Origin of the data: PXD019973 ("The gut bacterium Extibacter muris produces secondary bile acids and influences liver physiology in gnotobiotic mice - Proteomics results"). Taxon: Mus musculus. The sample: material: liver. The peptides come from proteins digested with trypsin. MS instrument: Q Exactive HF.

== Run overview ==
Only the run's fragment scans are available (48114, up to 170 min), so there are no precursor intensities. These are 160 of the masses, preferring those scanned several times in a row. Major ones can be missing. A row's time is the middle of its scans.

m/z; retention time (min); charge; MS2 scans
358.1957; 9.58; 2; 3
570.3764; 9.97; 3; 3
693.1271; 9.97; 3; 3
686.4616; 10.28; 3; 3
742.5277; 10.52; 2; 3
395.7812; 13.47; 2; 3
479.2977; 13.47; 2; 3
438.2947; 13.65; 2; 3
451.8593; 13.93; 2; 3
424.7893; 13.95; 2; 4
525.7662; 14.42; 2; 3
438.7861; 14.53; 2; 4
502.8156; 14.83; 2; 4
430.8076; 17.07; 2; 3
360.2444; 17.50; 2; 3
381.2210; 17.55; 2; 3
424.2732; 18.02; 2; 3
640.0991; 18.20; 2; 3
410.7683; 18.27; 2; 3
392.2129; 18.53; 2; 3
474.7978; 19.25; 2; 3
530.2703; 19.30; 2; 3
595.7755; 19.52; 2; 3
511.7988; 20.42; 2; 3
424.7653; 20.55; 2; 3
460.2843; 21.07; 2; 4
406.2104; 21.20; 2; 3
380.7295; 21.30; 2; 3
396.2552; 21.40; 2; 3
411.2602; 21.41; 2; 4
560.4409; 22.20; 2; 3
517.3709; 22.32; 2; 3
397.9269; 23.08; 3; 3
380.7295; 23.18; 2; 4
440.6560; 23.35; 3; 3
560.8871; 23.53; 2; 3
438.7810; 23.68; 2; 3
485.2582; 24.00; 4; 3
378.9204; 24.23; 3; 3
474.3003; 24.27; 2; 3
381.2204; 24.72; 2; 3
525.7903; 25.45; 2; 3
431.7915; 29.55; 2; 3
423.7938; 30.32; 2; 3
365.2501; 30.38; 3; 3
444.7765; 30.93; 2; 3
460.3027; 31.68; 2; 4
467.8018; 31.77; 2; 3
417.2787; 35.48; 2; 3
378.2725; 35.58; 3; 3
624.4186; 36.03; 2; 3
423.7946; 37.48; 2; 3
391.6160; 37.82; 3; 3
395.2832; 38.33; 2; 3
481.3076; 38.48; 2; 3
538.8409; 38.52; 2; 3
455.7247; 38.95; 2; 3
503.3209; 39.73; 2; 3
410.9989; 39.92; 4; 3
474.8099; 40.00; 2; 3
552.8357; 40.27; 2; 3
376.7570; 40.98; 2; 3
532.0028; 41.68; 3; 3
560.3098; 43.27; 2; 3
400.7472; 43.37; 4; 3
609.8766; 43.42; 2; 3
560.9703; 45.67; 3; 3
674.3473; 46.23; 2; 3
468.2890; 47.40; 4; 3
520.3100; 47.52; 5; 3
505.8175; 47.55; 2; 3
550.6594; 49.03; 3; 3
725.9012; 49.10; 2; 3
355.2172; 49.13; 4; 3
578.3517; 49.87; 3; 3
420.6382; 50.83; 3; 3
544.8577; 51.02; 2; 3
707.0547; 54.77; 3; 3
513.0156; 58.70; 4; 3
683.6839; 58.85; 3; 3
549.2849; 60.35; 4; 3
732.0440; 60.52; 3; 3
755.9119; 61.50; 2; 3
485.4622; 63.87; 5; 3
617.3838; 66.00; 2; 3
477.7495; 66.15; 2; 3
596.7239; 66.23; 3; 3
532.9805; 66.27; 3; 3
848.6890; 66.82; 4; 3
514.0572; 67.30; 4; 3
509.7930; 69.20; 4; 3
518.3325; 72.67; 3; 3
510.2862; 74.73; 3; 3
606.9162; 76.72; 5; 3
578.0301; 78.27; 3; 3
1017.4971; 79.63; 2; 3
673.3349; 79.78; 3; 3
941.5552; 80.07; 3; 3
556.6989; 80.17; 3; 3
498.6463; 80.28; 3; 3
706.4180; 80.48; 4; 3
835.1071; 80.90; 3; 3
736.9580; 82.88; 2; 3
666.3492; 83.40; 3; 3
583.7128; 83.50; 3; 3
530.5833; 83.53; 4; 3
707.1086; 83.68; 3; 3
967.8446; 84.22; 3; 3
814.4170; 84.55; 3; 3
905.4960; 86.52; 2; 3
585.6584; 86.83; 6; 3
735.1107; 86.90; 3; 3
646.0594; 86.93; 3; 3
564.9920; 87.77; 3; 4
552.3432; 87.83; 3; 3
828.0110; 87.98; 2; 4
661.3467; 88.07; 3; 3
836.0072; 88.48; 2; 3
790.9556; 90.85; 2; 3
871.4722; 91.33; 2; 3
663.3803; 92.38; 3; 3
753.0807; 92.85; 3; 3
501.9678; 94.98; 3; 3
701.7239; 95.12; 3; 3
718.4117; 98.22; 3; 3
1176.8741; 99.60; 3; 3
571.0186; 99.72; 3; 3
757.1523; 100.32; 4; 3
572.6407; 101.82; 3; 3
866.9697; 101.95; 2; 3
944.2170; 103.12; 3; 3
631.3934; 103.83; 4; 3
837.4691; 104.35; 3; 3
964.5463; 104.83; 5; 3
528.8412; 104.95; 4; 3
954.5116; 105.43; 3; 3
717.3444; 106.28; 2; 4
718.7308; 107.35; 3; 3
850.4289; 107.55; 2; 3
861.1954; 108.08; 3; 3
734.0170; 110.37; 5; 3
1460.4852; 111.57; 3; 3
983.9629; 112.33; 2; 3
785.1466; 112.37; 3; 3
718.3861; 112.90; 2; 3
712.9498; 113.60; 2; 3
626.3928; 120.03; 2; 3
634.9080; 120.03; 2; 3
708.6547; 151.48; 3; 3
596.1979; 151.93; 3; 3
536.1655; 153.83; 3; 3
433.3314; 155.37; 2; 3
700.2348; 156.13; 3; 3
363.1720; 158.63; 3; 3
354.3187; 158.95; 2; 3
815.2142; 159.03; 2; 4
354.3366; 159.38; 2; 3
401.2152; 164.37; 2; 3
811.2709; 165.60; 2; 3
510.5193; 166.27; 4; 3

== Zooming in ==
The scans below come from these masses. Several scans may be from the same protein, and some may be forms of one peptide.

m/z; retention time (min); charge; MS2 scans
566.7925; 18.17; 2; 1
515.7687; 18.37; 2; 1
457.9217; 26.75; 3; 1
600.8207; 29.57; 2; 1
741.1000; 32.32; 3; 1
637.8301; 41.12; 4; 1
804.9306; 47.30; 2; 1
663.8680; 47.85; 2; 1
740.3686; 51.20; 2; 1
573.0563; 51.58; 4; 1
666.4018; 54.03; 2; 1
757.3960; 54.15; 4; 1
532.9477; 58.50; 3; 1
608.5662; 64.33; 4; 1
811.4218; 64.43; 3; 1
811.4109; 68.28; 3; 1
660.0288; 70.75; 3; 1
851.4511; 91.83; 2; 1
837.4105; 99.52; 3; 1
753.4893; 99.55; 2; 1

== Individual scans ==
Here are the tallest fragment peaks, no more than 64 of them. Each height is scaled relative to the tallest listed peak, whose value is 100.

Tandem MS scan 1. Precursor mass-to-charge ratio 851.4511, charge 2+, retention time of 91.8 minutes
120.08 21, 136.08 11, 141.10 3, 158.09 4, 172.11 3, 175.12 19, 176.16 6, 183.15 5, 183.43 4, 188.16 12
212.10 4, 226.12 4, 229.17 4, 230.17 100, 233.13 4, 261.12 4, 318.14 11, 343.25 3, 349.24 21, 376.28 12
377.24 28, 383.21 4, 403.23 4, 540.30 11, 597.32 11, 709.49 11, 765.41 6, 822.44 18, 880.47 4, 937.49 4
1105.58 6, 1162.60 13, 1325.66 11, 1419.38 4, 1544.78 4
Peak identities:
y1 +R	175.12
y8	880.47
y9 +G	937.49
y11 +PA	1105.58
y12 +G	1162.60
y13 +Y	1325.66
b1 +[TMT6plex]-F	377.24
b2 +Y	540.30
b3 +G	597.32
b5 +PA	765.41
b6 +G	822.44
y1-NH3	158.09
a1	349.24
int. GPA	226.12
int. PY-CO	233.13
int. PY	261.12
int. YGP	318.14
imm. F	120.08
imm. Y	136.08
intact tag	230.17
Assignment: [TMT6plex]-FYGPAGPYGIFAGR
Posterior probability: 0.90
Protein: Membrane-associated progesterone receptor component 2 (Pgrmc2, Q80UU9)

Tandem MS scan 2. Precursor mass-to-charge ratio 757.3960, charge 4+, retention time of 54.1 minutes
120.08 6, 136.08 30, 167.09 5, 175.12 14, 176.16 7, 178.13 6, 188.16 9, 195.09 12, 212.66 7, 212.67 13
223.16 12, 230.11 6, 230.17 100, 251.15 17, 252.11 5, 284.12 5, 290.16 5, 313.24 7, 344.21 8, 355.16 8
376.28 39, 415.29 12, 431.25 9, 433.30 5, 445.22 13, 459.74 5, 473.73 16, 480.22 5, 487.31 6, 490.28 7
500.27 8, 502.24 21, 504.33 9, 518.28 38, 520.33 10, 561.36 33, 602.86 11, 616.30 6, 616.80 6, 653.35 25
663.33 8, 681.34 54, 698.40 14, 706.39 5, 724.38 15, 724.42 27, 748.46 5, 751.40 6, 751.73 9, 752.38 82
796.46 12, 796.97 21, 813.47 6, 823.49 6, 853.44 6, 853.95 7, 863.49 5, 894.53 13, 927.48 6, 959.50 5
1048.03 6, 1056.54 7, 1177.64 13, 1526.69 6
Peak identities: none
Assignment: no peptide assigned

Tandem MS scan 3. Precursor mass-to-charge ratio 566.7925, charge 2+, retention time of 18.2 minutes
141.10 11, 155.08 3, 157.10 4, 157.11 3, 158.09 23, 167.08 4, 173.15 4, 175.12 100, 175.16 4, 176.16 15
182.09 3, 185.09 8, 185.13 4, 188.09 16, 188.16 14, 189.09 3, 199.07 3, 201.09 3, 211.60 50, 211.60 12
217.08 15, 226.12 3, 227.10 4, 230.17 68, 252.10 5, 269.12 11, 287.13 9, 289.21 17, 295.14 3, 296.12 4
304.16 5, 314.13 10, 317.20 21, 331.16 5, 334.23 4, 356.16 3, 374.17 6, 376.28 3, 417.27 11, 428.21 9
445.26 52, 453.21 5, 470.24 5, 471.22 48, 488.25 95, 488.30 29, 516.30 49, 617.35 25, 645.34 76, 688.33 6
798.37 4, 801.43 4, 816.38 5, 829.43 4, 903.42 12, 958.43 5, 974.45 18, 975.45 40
Peak identities:
y1 +R	175.12
y2 +E	304.16
y4 +PS	488.25
y6 +AE	688.33
y7 +Q	816.38
b1 +[TMT6plex]-S	317.20
b2 +Q	445.26
b3 +A	516.30
b4 +E	645.34
b6 +PS	829.43
y1-H2O	157.11
y1-NH3	158.09
y2-NH3	287.13
y3-NH3	374.17
y4-H2O	470.24
y4-NH3	471.22
y7-H2O	798.37
a1	289.21
a2	417.27
a3	488.30
a4	617.35
a6	801.43
int. PS-CO	157.10
int. PS-H2O	167.08
int. PS	185.09
int. SE-CO	189.09
int. SE-H2O	199.07
int. AE	201.09
int. SE	217.08
int. EP	227.10
int. EPS-H2O	296.12
int. EPS	314.13
intact tag	230.17
Assignment: [TMT6plex]-SQAEPSER
Posterior probability: 0.99
Protein: U4/U6.U5 tri-snRNP-associated protein 1 (Sart1, Q9Z315)

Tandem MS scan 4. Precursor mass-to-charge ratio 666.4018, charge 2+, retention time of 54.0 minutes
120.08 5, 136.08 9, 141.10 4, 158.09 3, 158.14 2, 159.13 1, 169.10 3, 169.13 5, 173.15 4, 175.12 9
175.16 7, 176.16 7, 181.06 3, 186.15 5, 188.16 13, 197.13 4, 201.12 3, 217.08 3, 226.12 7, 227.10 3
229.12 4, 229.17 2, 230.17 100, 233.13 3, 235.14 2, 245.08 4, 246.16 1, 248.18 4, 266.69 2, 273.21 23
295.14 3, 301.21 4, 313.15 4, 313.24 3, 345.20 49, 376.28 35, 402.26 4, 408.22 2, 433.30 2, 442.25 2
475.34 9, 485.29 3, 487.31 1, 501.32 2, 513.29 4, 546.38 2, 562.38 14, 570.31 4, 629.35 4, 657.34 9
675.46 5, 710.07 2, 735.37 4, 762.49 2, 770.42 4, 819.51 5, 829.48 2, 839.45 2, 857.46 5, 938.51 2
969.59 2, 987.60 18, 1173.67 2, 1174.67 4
Peak identities:
y1 +K[TMT6plex]	376.28
y2 +V	475.34
y3 +S	562.38
y4 +I	675.46
y5 +S	762.49
y6 +G	819.51
y8 +PA	987.60
b1 +[TMT6plex]-D	345.20
b2 +P	442.25
b3 +A	513.29
b4 +G	570.31
b5 +S	657.34
b6 +I	770.42
b7 +S	857.46
y8-H2O	969.59
b7-H2O	839.45
b8-H2O	938.51
a3	485.29
a5	629.35
int. PAG	226.12
int. PAGS	313.15
intact tag	230.17
Assignment: [TMT6plex]-DPAGSISVK[TMT6plex]
Posterior probability: 0.99
Protein: Cordon-bleu protein-like 1 (Cobll1, Q3UMF0)

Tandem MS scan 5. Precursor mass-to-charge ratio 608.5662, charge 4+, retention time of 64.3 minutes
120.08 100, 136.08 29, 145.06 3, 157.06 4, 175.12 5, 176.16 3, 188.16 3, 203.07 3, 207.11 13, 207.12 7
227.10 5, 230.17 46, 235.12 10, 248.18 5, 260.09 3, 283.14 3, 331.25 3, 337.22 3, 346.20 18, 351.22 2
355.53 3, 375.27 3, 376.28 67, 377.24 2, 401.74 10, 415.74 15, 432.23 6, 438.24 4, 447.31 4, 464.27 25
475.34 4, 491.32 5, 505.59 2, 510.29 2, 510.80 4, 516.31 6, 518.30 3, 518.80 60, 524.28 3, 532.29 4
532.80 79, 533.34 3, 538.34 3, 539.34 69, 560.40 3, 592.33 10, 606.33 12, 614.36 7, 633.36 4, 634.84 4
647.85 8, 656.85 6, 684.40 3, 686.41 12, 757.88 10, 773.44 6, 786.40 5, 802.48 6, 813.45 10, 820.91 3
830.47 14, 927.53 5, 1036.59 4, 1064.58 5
Peak identities:
y1 +K[TMT6plex]	376.28
y2 +Y	539.34
y3 +F	686.41
y4 +S	773.44
b1 +[TMT6plex]-F	377.24
b2 +R	533.34
b4^2 +PA	351.22
b5 +E	830.47
b5^2	415.74
b6 +P	927.53
b6^2	464.27
b7 +H	1064.58
b7^2	532.80
b7^3	355.53
b8^2 +F	606.33
b9^2 +T	656.85
b9^3	438.24
b11^2 +SD	757.88
b11^3	505.59
b12^2 +G	786.40
b2-NH3	516.31
b4-NH3	684.40
b5-NH3	813.45
b7-NH3^2	524.28
b9-H2O^2	647.85
b13-H2O^2	820.91
a5	802.48
a7	1036.59
int. GS	145.06
int. SD	203.07
int. PH-CO	207.12
int. EP	227.10
int. PH	235.12
int. SDG	260.09
imm. F	120.08
imm. Y	136.08
intact tag	230.17
Assignment: [TMT6plex]-FRPAEPHFTSDGSSFYK[TMT6plex]
Posterior probability: 0.99
Protein: Dipeptidyl peptidase 4 (Dpp4, P28843)

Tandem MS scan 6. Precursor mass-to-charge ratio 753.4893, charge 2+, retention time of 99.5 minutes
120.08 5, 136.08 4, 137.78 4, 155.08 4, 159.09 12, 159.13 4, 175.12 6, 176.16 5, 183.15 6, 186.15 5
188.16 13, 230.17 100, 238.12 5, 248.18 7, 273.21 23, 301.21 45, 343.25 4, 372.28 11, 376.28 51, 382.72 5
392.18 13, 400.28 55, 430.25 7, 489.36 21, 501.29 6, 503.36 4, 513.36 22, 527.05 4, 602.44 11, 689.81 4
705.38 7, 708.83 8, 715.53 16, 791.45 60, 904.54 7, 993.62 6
Peak identities:
y1 +K[TMT6plex]	376.28
y2 +L	489.36
y3 +I	602.44
y4 +I	715.53
y6 +YD	993.62
b1 +[TMT6plex]-A	301.21
b2 +V	400.28
b3 +L	513.36
b5 +YD	791.45
b6 +I	904.54
a1	273.21
a2	372.28
int. LYD	392.18
imm. Y	136.08
intact tag	230.17
Assignment: [TMT6plex]-AVLYDIILK[TMT6plex]
Posterior probability: 0.99
Protein: Proteasome activator complex subunit 1 (Psme1, P97371)

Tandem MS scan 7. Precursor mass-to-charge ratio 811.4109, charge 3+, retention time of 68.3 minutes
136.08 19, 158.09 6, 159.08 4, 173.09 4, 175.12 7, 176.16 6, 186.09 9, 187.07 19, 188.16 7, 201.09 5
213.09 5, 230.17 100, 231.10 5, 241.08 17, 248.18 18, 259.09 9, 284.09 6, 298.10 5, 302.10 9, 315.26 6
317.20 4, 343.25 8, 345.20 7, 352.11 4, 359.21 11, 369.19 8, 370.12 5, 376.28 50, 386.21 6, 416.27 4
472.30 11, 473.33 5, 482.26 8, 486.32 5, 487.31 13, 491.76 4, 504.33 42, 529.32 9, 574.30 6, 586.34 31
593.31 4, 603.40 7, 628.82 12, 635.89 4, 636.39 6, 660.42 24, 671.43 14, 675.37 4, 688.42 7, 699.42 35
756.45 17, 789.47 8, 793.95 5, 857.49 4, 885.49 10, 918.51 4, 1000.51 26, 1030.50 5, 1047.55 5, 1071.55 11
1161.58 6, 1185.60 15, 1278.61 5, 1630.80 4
Peak identities:
y1 +K[TMT6plex]	376.28
y2 +Q	504.33
y3 +V	603.40
y4 +G	660.42
y5 +E	789.47
y6 +E	918.51
y7 +E	1047.55
b1 +[TMT6plex]-E	359.21
b2 +L	472.30
b3 +G	529.32
b4 +G	586.34
b5 +L	699.42
b6 +G	756.45
b7 +E	885.49
b8 +D	1000.51
b9 +A	1071.55
b10 +N	1185.60
y2-H2O	486.32
y2-NH3	487.31
a5	671.43
a7	857.49
int. AN-CO	158.09
int. GE-CO	159.08
int. AE-CO	173.09
int. AN	186.09
int. GE	187.07
int. AE	201.09
int. EE-CO	231.10
int. EE-H2O	241.08
int. EE	259.09
int. GED-H2O	284.09
int. GED	302.10
intact tag	230.17
Assignment: [TMT6plex]-ELGGLGEDANAEEEEGVQK[TMT6plex]
Posterior probability: 0.99
Protein: Protein canopy homolog 3 (Cnpy3, Q9DAU1)

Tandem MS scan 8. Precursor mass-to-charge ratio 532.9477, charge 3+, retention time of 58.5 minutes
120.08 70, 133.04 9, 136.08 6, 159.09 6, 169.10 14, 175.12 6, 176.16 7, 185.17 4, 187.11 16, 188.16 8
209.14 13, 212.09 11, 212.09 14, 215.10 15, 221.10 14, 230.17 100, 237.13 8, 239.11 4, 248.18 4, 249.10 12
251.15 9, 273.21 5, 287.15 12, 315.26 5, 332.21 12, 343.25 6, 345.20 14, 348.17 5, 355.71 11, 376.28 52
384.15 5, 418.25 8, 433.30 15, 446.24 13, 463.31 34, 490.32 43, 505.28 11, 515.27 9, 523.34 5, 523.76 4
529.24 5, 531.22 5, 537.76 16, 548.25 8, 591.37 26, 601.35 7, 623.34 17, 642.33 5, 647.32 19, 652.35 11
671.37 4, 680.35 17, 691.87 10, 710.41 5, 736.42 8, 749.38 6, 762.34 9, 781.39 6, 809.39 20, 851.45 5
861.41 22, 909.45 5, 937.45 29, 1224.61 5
Peak identities:
y1 +K[TMT6plex]	376.28
y2 +S	463.31
y3 +C[Carbamidomethyl]	623.34
y4 +L	736.42
y5 +D	851.45
y8^2 +FRE	642.33
y9^2 +V	691.87
y10^2 +D	749.38
b2 +VD	215.10
b7	861.41
a2	187.11
int. FRED	548.25
imm. F	120.08
imm. C(cam)	133.04
intact tag	230.17
Assignment: VDVFREDLC[Carbamidomethyl]SK[TMT6plex]
Posterior probability: 0.99
Protein: Proteasome activator complex subunit 1 (Psme1, P97371)

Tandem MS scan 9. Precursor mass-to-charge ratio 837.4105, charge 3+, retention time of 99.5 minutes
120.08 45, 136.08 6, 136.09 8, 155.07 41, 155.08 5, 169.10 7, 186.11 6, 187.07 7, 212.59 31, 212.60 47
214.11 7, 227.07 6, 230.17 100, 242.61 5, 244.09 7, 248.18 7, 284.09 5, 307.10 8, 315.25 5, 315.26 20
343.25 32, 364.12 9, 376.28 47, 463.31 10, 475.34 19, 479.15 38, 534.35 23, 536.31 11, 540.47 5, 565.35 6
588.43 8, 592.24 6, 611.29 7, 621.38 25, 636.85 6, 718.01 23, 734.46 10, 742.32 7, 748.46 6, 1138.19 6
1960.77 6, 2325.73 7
Peak identities: none
Assignment: no confident match

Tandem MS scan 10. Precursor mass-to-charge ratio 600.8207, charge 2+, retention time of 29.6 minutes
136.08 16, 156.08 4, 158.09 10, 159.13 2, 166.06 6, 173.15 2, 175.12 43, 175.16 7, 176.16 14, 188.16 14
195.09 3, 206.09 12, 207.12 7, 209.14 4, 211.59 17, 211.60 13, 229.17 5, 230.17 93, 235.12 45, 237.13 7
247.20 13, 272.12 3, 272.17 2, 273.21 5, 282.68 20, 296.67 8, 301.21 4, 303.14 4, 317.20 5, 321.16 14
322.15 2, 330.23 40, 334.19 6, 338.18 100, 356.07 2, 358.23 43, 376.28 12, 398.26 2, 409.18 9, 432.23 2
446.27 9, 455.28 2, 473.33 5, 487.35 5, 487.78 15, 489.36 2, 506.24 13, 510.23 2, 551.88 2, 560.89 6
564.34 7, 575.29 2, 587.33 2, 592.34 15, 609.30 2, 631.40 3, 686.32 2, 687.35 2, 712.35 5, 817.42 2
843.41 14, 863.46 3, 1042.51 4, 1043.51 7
Peak identities:
y1 +R	175.12
y2 +Y	338.18
y4 +GD	510.23
y5 +V	609.30
y7 +PH	843.41
b1 +[TMT6plex]-Q	358.23
b2 +P	455.28
b3 +H	592.34
b6 +VGD	863.46
b6^2	432.23
y1-NH3	158.09
y2-NH3	321.16
a1	330.23
a3	564.34
int. PH-CO	207.12
int. HV-CO	209.14
int. PH	235.12
int. HV	237.13
int. VGD	272.12
int. PHV	334.19
int. HVGD	409.18
int. PHVGD	506.24
imm. Y	136.08
intact tag	230.17
Assignment: [TMT6plex]-QPHVGDYR
Posterior probability: 0.99
Protein: Proteasome activator complex subunit 1 (Psme1, P97371)

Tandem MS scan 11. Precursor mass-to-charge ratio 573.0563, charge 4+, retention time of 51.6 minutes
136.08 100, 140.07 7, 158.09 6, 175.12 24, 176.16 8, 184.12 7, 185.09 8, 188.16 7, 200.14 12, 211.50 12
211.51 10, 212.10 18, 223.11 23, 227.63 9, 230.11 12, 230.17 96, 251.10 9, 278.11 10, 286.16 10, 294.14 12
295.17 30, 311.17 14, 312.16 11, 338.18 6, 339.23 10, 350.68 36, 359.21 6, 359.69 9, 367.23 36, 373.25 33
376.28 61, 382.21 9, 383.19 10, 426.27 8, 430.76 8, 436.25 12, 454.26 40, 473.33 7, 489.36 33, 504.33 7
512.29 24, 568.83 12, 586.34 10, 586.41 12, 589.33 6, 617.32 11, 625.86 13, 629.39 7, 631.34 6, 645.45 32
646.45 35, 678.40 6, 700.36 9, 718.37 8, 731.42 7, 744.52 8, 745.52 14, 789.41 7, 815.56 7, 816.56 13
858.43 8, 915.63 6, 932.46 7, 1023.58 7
Peak identities:
y1 +R	175.12
y4^2 +VNK[TMT6plex]	373.25
y5^2 +D	430.76
y6 +Y	1023.58
y6^2	512.29
y7^2 +I	568.83
y8^2 +N	625.86
b1 +[TMT6plex]-H	367.23
b1^2	184.12
b2 +S	454.26
b2^2	227.63
b3 +Y	617.32
b4 +T	718.37
b4^2	359.69
b5 +A	789.41
y1-NH3	158.09
y3-NH3	629.39
b2-H2O	436.25
b4-H2O	700.36
b4-H2O^2	350.68
b6-H2O	858.43
a1	339.23
a2	426.27
a3	589.33
int. SY-CO	223.11
int. SY	251.10
int. YN	278.11
imm. Y	136.08
intact tag	230.17
Assignment: [TMT6plex]-HSYTASYNIYDVNK[TMT6plex]R
Posterior probability: 0.99
Protein: Dipeptidyl peptidase 4 (Dpp4, P28843)

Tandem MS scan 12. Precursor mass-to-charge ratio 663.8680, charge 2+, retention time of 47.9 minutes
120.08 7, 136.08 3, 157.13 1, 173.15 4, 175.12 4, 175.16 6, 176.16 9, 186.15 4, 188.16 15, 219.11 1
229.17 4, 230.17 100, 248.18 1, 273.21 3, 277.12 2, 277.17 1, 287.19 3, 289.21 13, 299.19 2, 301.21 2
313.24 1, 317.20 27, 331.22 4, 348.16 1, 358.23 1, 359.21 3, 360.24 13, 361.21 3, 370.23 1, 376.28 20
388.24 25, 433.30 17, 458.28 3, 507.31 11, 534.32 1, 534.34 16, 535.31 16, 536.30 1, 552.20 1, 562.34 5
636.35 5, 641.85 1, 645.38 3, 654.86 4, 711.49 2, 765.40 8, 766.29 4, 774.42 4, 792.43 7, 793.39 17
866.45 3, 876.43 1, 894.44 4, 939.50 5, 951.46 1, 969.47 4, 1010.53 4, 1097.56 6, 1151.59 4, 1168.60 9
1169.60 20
Peak identities:
y1 +K[TMT6plex]	376.28
y2 +G	433.30
y3 +T	534.34
y5 +EE	792.43
y6 +F	939.50
y7 +A	1010.53
b1 +[TMT6plex]-S	317.20
b2 +A	388.24
b3 +F	535.31
b5 +EE	793.39
b6 +T	894.44
b7 +G	951.46
y4-H2O	645.38
y5-H2O	774.42
b2-H2O	370.23
b6-H2O	876.43
a1	289.21
a2	360.24
a3	507.31
a5	765.40
a6	866.45
parent-H2O^2	654.86
int. AF	219.11
int. FE	277.12
int. AFE	348.16
imm. F	120.08
intact tag	230.17
Assignment: [TMT6plex]-SAFEETGK[TMT6plex]
Posterior probability: 0.99
Protein: Protein canopy homolog 3 (Cnpy3, Q9DAU1)

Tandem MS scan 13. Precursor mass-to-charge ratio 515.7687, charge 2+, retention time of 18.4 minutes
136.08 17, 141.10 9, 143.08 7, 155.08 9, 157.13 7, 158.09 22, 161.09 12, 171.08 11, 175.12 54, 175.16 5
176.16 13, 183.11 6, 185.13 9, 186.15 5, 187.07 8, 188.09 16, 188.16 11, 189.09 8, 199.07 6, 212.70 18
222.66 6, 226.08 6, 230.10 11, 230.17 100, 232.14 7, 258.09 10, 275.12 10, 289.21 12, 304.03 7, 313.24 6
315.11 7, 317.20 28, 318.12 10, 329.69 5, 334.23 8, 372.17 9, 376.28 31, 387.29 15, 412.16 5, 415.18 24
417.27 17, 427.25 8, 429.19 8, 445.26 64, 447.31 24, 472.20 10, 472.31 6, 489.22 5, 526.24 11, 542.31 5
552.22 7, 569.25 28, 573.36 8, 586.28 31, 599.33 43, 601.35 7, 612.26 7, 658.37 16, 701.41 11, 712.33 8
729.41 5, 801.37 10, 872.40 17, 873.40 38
Peak identities:
y1 +R	175.12
y4 +GPC[Carbamidomethyl]	489.22
y5 +P	586.28
b1 +[TMT6plex]-S	317.20
b2 +Q	445.26
b3 +P	542.31
b4 +G	599.33
y1-NH3	158.09
y2-NH3	318.12
y3-NH3	415.18
y4-NH3	472.20
y5-NH3	569.25
b2-H2O	427.25
a1	289.21
a2	417.27
int. GPC[Carbamidomethyl]	315.11
int. PGPC[Carbamidomethyl]	412.16
intact tag	230.17
Assignment: [TMT6plex]-SQPGPC[Carbamidomethyl]R
Posterior probability: 0.99
Protein: A-kinase anchor protein 1, mitochondrial (Akap1, O08715)

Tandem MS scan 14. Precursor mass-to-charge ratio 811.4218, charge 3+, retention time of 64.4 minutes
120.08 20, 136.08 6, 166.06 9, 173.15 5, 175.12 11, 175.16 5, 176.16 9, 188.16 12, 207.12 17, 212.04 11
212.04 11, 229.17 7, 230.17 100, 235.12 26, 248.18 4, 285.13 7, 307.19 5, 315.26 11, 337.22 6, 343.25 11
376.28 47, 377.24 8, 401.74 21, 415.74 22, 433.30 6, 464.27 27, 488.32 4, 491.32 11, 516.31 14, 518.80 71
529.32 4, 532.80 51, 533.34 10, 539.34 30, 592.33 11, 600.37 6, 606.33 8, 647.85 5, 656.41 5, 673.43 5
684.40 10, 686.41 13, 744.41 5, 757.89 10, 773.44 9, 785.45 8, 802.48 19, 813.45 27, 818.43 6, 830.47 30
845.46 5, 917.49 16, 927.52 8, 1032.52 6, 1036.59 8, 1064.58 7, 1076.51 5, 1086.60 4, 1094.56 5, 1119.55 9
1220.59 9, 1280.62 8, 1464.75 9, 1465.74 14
Peak identities:
y1 +K[TMT6plex]	376.28
y2 +Y	539.34
y3 +F	686.41
y4 +S	773.44
y6 +GS	917.49
y7 +D	1032.52
y8 +S	1119.55
y9 +T	1220.59
b1 +[TMT6plex]-F	377.24
b2 +R	533.34
b5 +PAE	830.47
b5^2	415.74
b6 +P	927.52
b6^2	464.27
b7 +H	1064.58
b7^2	532.80
b8^2 +F	606.33
b11^2 +TSD	757.89
b2-NH3	516.31
b3-NH3^2	307.19
b4-NH3	684.40
b5-NH3	813.45
b9-H2O^2	647.85
a5	802.48
a7	1036.59
int. PH-CO	207.12
int. PH	235.12
int. HF	285.13
imm. F	120.08
imm. Y	136.08
intact tag	230.17
Assignment: [TMT6plex]-FRPAEPHFTSDGSSFYK[TMT6plex] as its M+1 isotope
Posterior probability: 0.99
Protein: Dipeptidyl peptidase 4 (Dpp4, P28843)

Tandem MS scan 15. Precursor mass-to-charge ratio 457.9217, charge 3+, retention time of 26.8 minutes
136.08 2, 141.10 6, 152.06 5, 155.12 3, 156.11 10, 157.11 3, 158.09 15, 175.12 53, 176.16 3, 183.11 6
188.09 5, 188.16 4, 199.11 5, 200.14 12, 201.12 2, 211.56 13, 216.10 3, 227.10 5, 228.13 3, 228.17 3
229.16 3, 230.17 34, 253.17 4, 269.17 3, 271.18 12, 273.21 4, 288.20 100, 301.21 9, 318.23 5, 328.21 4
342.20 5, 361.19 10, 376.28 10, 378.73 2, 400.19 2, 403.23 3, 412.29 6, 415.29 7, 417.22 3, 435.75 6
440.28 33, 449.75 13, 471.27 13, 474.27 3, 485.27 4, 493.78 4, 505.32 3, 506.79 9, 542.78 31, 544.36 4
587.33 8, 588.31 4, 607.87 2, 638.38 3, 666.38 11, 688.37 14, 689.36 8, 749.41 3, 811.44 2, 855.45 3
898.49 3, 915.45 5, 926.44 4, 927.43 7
Peak identities:
y1 +R	175.12
y2 +L	288.20
y3 +D	403.23
y4 +A	474.27
y5 +N	588.31
y6 +T	689.36
y8 +PE	915.45
b1 +[TMT6plex]-A	301.21
b2^2 +R	229.16
b4^2 +PE	342.20
b6 +TN	898.49
b6^2	449.75
b7^2 +A	485.27
b8^2 +D	542.78
y1-H2O	157.11
y1-NH3	158.09
y2-NH3	271.18
b2-NH3	440.28
b3-NH3^2	269.17
b4-NH3	666.38
a1	273.21
int. PE-CO	199.11
int. TN	216.10
int. PE	227.10
intact tag	230.17
Assignment: [TMT6plex]-ARPETNADLR
Posterior probability: 0.99
Protein: Nectin-2 (Nectin2, P32507)

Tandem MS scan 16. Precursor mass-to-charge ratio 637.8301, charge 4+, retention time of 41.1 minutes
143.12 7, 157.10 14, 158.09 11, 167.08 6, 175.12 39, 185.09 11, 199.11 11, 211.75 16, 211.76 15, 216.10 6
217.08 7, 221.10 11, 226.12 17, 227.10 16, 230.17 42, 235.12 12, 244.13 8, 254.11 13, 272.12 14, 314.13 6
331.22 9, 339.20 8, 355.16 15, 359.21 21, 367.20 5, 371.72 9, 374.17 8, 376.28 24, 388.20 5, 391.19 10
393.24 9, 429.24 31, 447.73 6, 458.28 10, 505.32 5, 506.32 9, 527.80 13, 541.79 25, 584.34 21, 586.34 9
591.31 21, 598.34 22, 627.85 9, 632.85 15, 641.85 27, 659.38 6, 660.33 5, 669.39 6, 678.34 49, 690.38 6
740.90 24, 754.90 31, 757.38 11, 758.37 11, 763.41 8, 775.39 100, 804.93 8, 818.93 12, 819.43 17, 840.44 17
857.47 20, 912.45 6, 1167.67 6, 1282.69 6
Peak identities:
y1 +R	175.12
y3 +SE	391.19
y5 +SL	591.31
y6 +S	678.34
y7 +P	775.39
y7^2	388.20
y8 +H	912.45
b1 +[TMT6plex]-E	359.21
b2 +V	458.28
b3 +Q	586.34
b4^2 +R	371.72
b5 +D	857.47
b5^2	429.24
b7^2 +PQ	541.79
b8^2 +L	598.34
b9 +S	1282.69
b9^2	641.85
b10^2 +P	690.38
b11^2 +E	754.90
b12^2 +Q	818.93
y1-NH3	158.09
y3-NH3	374.17
y4-NH3^2	244.13
y6-H2O	660.33
y7-H2O	757.38
y7-NH3	758.37
y8-H2O^2	447.73
b5-NH3	840.44
b9-H2O^2	632.85
a1	331.22
int. SP-CO	157.10
int. SP-H2O	167.08
int. SP	185.09
int. PE-CO	199.11
int. SE	217.08
int. PQ	226.12
int. PE	227.10
int. HP	235.12
int. PSS-H2O	254.11
int. PSS	272.12
int. SPE	314.13
int. PQL	339.20
int. PEQ	355.16
intact tag	230.17
b12^2 isotope	819.43
Assignment: [TMT6plex]-EVQRDPQLSPEQHPSSLSER
Posterior probability: 0.99
Protein: Cordon-bleu protein-like 1 (Cobll1, Q3UMF0)

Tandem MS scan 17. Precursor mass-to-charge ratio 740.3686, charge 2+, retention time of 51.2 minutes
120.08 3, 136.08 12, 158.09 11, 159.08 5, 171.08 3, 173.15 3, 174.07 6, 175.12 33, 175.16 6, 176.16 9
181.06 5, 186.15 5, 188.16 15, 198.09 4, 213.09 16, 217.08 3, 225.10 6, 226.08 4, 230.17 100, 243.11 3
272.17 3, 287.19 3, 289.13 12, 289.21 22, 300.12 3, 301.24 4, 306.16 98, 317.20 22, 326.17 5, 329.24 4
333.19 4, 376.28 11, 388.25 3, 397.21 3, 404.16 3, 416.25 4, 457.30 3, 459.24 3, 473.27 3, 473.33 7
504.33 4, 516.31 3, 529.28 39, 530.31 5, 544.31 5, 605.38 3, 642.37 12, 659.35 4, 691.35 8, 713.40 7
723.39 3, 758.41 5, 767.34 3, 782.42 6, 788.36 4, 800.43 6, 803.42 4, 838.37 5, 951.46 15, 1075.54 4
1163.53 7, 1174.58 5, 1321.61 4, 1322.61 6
Peak identities:
y1 +R	175.12
y2 +M	306.16
y7	767.34
y8 +A	838.37
y9 +I	951.46
y11 +PD	1163.53
b1 +[TMT6plex]-S	317.20
b3 +PD	529.28
b4 +I	642.37
b5 +A	713.40
b6 +S	800.43
b10	1174.58
y1-NH3	158.09
y2-NH3	289.13
y3-NH3	404.16
b6-H2O	782.42
a1	289.21
int. AS	159.08
int. PD	213.09
int. TD	217.08
int. PDI	326.17
int. PDIA	397.21
intact tag	230.17
Assignment: [TMT6plex]-SPDIASASTDMR
Posterior probability: 0.99
Protein: Cordon-bleu protein-like 1 (Cobll1, Q3UMF0)

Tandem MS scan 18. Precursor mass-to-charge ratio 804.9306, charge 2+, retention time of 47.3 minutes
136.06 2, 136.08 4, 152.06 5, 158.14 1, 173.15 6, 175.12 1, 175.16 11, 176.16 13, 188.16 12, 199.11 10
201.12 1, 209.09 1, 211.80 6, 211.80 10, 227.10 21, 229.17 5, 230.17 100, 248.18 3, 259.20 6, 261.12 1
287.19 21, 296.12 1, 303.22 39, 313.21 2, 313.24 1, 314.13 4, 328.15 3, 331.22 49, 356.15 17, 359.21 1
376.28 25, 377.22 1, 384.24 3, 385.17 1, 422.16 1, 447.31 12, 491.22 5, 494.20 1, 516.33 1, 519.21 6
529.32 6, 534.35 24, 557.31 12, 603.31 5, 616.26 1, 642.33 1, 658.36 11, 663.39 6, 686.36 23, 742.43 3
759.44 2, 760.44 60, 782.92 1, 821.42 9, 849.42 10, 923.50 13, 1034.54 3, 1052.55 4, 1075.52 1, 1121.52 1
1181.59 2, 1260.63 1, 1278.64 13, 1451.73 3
Peak identities:
y1 +K[TMT6plex]	376.28
y2 +A	447.31
y3 +S	534.35
y4 +E	663.39
y5 +P	760.44
y6 +Y	923.50
y7 +E	1052.55
y8 +E	1181.59
y9 +P	1278.64
b1 +[TMT6plex]-T	331.22
b3 +PE	557.31
b4 +E	686.36
b5 +Y	849.42
b7 +PE	1075.52
y3-H2O	516.33
y5-H2O	742.43
y7-H2O	1034.54
y9-H2O	1260.63
a1	303.22
a3	529.32
a4	658.36
a5	821.42
int. PE-CO	199.11
int. PE-H2O	209.09
int. PE	227.10
int. YP	261.12
int. PES-H2O	296.12
int. PES	314.13
int. PEE	356.15
int. PESA	385.17
int. EEY	422.16
int. PEEY	519.21
int. PEEYP	616.26
imm. Y	136.08
intact tag	230.17
Assignment: [TMT6plex]-TPEEYPESAK[TMT6plex]
Posterior probability: 0.99
Protein: N(G),N(G)-dimethylarginine dimethylaminohydrolase 1 (Ddah1, Q9CWS0)

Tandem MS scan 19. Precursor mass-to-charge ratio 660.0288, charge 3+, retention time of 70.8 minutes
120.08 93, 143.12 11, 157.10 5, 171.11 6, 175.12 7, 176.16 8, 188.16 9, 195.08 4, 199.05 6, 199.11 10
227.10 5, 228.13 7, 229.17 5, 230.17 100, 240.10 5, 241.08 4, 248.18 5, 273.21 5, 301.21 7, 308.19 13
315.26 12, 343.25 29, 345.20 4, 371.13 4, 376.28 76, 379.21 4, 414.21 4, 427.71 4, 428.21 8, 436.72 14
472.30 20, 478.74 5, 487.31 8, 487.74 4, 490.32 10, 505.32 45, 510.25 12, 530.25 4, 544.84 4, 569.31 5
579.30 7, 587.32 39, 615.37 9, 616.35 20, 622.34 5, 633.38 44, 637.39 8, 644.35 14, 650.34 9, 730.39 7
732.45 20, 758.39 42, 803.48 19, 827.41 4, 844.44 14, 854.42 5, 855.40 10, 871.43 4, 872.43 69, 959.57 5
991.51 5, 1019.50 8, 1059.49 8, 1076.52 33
Peak identities:
y1 +K[TMT6plex]	376.28
y2 +E	505.32
y3 +Q	633.38
y4 +V	732.45
y5 +A	803.48
y7 +GV	959.57
b1 +[TMT6plex]-I	343.25
b2 +E	472.30
b3 +D	587.32
b4 +G	644.35
b5 +N	758.39
b6 +N	872.43
b7 +F	1019.50
b8 +G	1076.52
y2-H2O	487.31
y3-H2O	615.37
y3-NH3	616.35
y3-H2O^2	308.19
b3-H2O	569.31
b6-H2O	854.42
b6-NH3	855.40
b8-NH3	1059.49
a1	315.26
a5	730.39
a6	844.44
a7	991.51
int. VA-CO	143.12
int. GV	157.10
int. VA	171.11
int. VQ	228.13
imm. F	120.08
intact tag	230.17
Assignment: [TMT6plex]-IEDGNNFGVAVQEK[TMT6plex]
Posterior probability: 0.99
Protein: Proteasome activator complex subunit 1 (Psme1, P97371)

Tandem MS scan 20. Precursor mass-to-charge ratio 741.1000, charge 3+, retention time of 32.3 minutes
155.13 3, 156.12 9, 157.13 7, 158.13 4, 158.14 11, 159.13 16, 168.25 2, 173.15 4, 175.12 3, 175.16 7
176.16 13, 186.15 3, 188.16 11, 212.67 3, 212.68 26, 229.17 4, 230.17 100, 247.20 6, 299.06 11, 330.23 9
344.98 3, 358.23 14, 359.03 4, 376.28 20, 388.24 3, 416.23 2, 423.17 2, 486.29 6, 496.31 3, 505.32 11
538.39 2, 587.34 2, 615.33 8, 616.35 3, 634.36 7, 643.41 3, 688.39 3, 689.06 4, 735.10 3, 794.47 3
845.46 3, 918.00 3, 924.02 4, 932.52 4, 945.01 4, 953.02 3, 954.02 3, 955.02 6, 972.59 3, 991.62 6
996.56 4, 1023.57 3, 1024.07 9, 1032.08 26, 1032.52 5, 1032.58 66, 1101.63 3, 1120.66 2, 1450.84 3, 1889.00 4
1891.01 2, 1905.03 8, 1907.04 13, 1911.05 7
Peak identities:
y1 +K[TMT6plex]	376.28
y2 +E	505.32
y3 +E	634.36
y4 +K[TMT6plex]	991.62
y4^2	496.31
y5 +E	1120.66
b1 +[TMT6plex]-Q	358.23
b2 +Q	486.29
b3 +E	615.33
b4 +K[TMT6plex]	972.59
b5 +E	1101.63
b7^2 +EK[TMT6plex]	794.47
y3-H2O	616.35
y9-NH3^2	924.02
a1	330.23
a3	587.34
parent-H2O^3	735.10
intact tag	230.17
Assignment: [TMT6plex]-QQEK[TMT6plex]EEK[TMT6plex]EEK[TMT6plex]
Posterior probability: 0.99
Protein: Proteasome activator complex subunit 1 (Psme1, P97371)

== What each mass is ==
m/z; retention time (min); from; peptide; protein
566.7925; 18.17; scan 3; [TMT6plex]-SQAEPSER; Sart1
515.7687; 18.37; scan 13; [TMT6plex]-SQPGPC[Carbamidomethyl]R; Akap1
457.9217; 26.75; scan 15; [TMT6plex]-ARPETNADLR; Nectin2
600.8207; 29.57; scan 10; [TMT6plex]-QPHVGDYR; Psme1
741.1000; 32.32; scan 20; [TMT6plex]-QQEK[TMT6plex]EEK[TMT6plex]EEK[TMT6plex]; Psme1
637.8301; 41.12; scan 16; [TMT6plex]-EVQRDPQLSPEQHPSSLSER; Cobll1
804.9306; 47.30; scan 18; [TMT6plex]-TPEEYPESAK[TMT6plex]; Ddah1
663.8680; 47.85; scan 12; [TMT6plex]-SAFEETGK[TMT6plex]; Cnpy3
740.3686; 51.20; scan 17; [TMT6plex]-SPDIASASTDMR; Cobll1
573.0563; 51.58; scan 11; [TMT6plex]-HSYTASYNIYDVNK[TMT6plex]R; Dpp4
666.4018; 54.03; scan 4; [TMT6plex]-DPAGSISVK[TMT6plex]; Cobll1
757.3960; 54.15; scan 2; unlabelled; -
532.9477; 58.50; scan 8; VDVFREDLC[Carbamidomethyl]SK[TMT6plex]; Psme1
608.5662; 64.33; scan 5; [TMT6plex]-FRPAEPHFTSDGSSFYK[TMT6plex]; Dpp4
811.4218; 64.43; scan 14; [TMT6plex]-FRPAEPHFTSDGSSFYK[TMT6plex] as its M+1 isotope; Dpp4
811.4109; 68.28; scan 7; [TMT6plex]-ELGGLGEDANAEEEEGVQK[TMT6plex]; Cnpy3
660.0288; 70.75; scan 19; [TMT6plex]-IEDGNNFGVAVQEK[TMT6plex]; Psme1
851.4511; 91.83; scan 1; [TMT6plex]-FYGPAGPYGIFAGR; Pgrmc2
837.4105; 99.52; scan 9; unlabelled; -
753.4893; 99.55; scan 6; [TMT6plex]-AVLYDIILK[TMT6plex]; Psme1

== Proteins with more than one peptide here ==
- Scans 4, 16 and 17: 3 peptides of Cordon-bleu protein-like 1 (Cobll1, Q3UMF0). These scans cover residues 512-532 and 985-1004 of its 1273 residues.
- Scans 5, 11 and 14: 2 peptides of Dipeptidyl peptidase 4 (Dpp4, P28843). These scans cover residues 120-134 and 351-367 of its 760 residues.
- Scans 6, 8, 10, 19 and 20: 5 peptides of Proteasome activator complex subunit 1 (Psme1, P97371). These scans cover residues 14-24, 80-89, 142-155, 191-198 and 224-232 of its 249 residues.
- Scans 7 and 12: 2 peptides of Protein canopy homolog 3 (Cnpy3, Q9DAU1). These scans cover residues 61-68 and 246-264 of its 276 residues.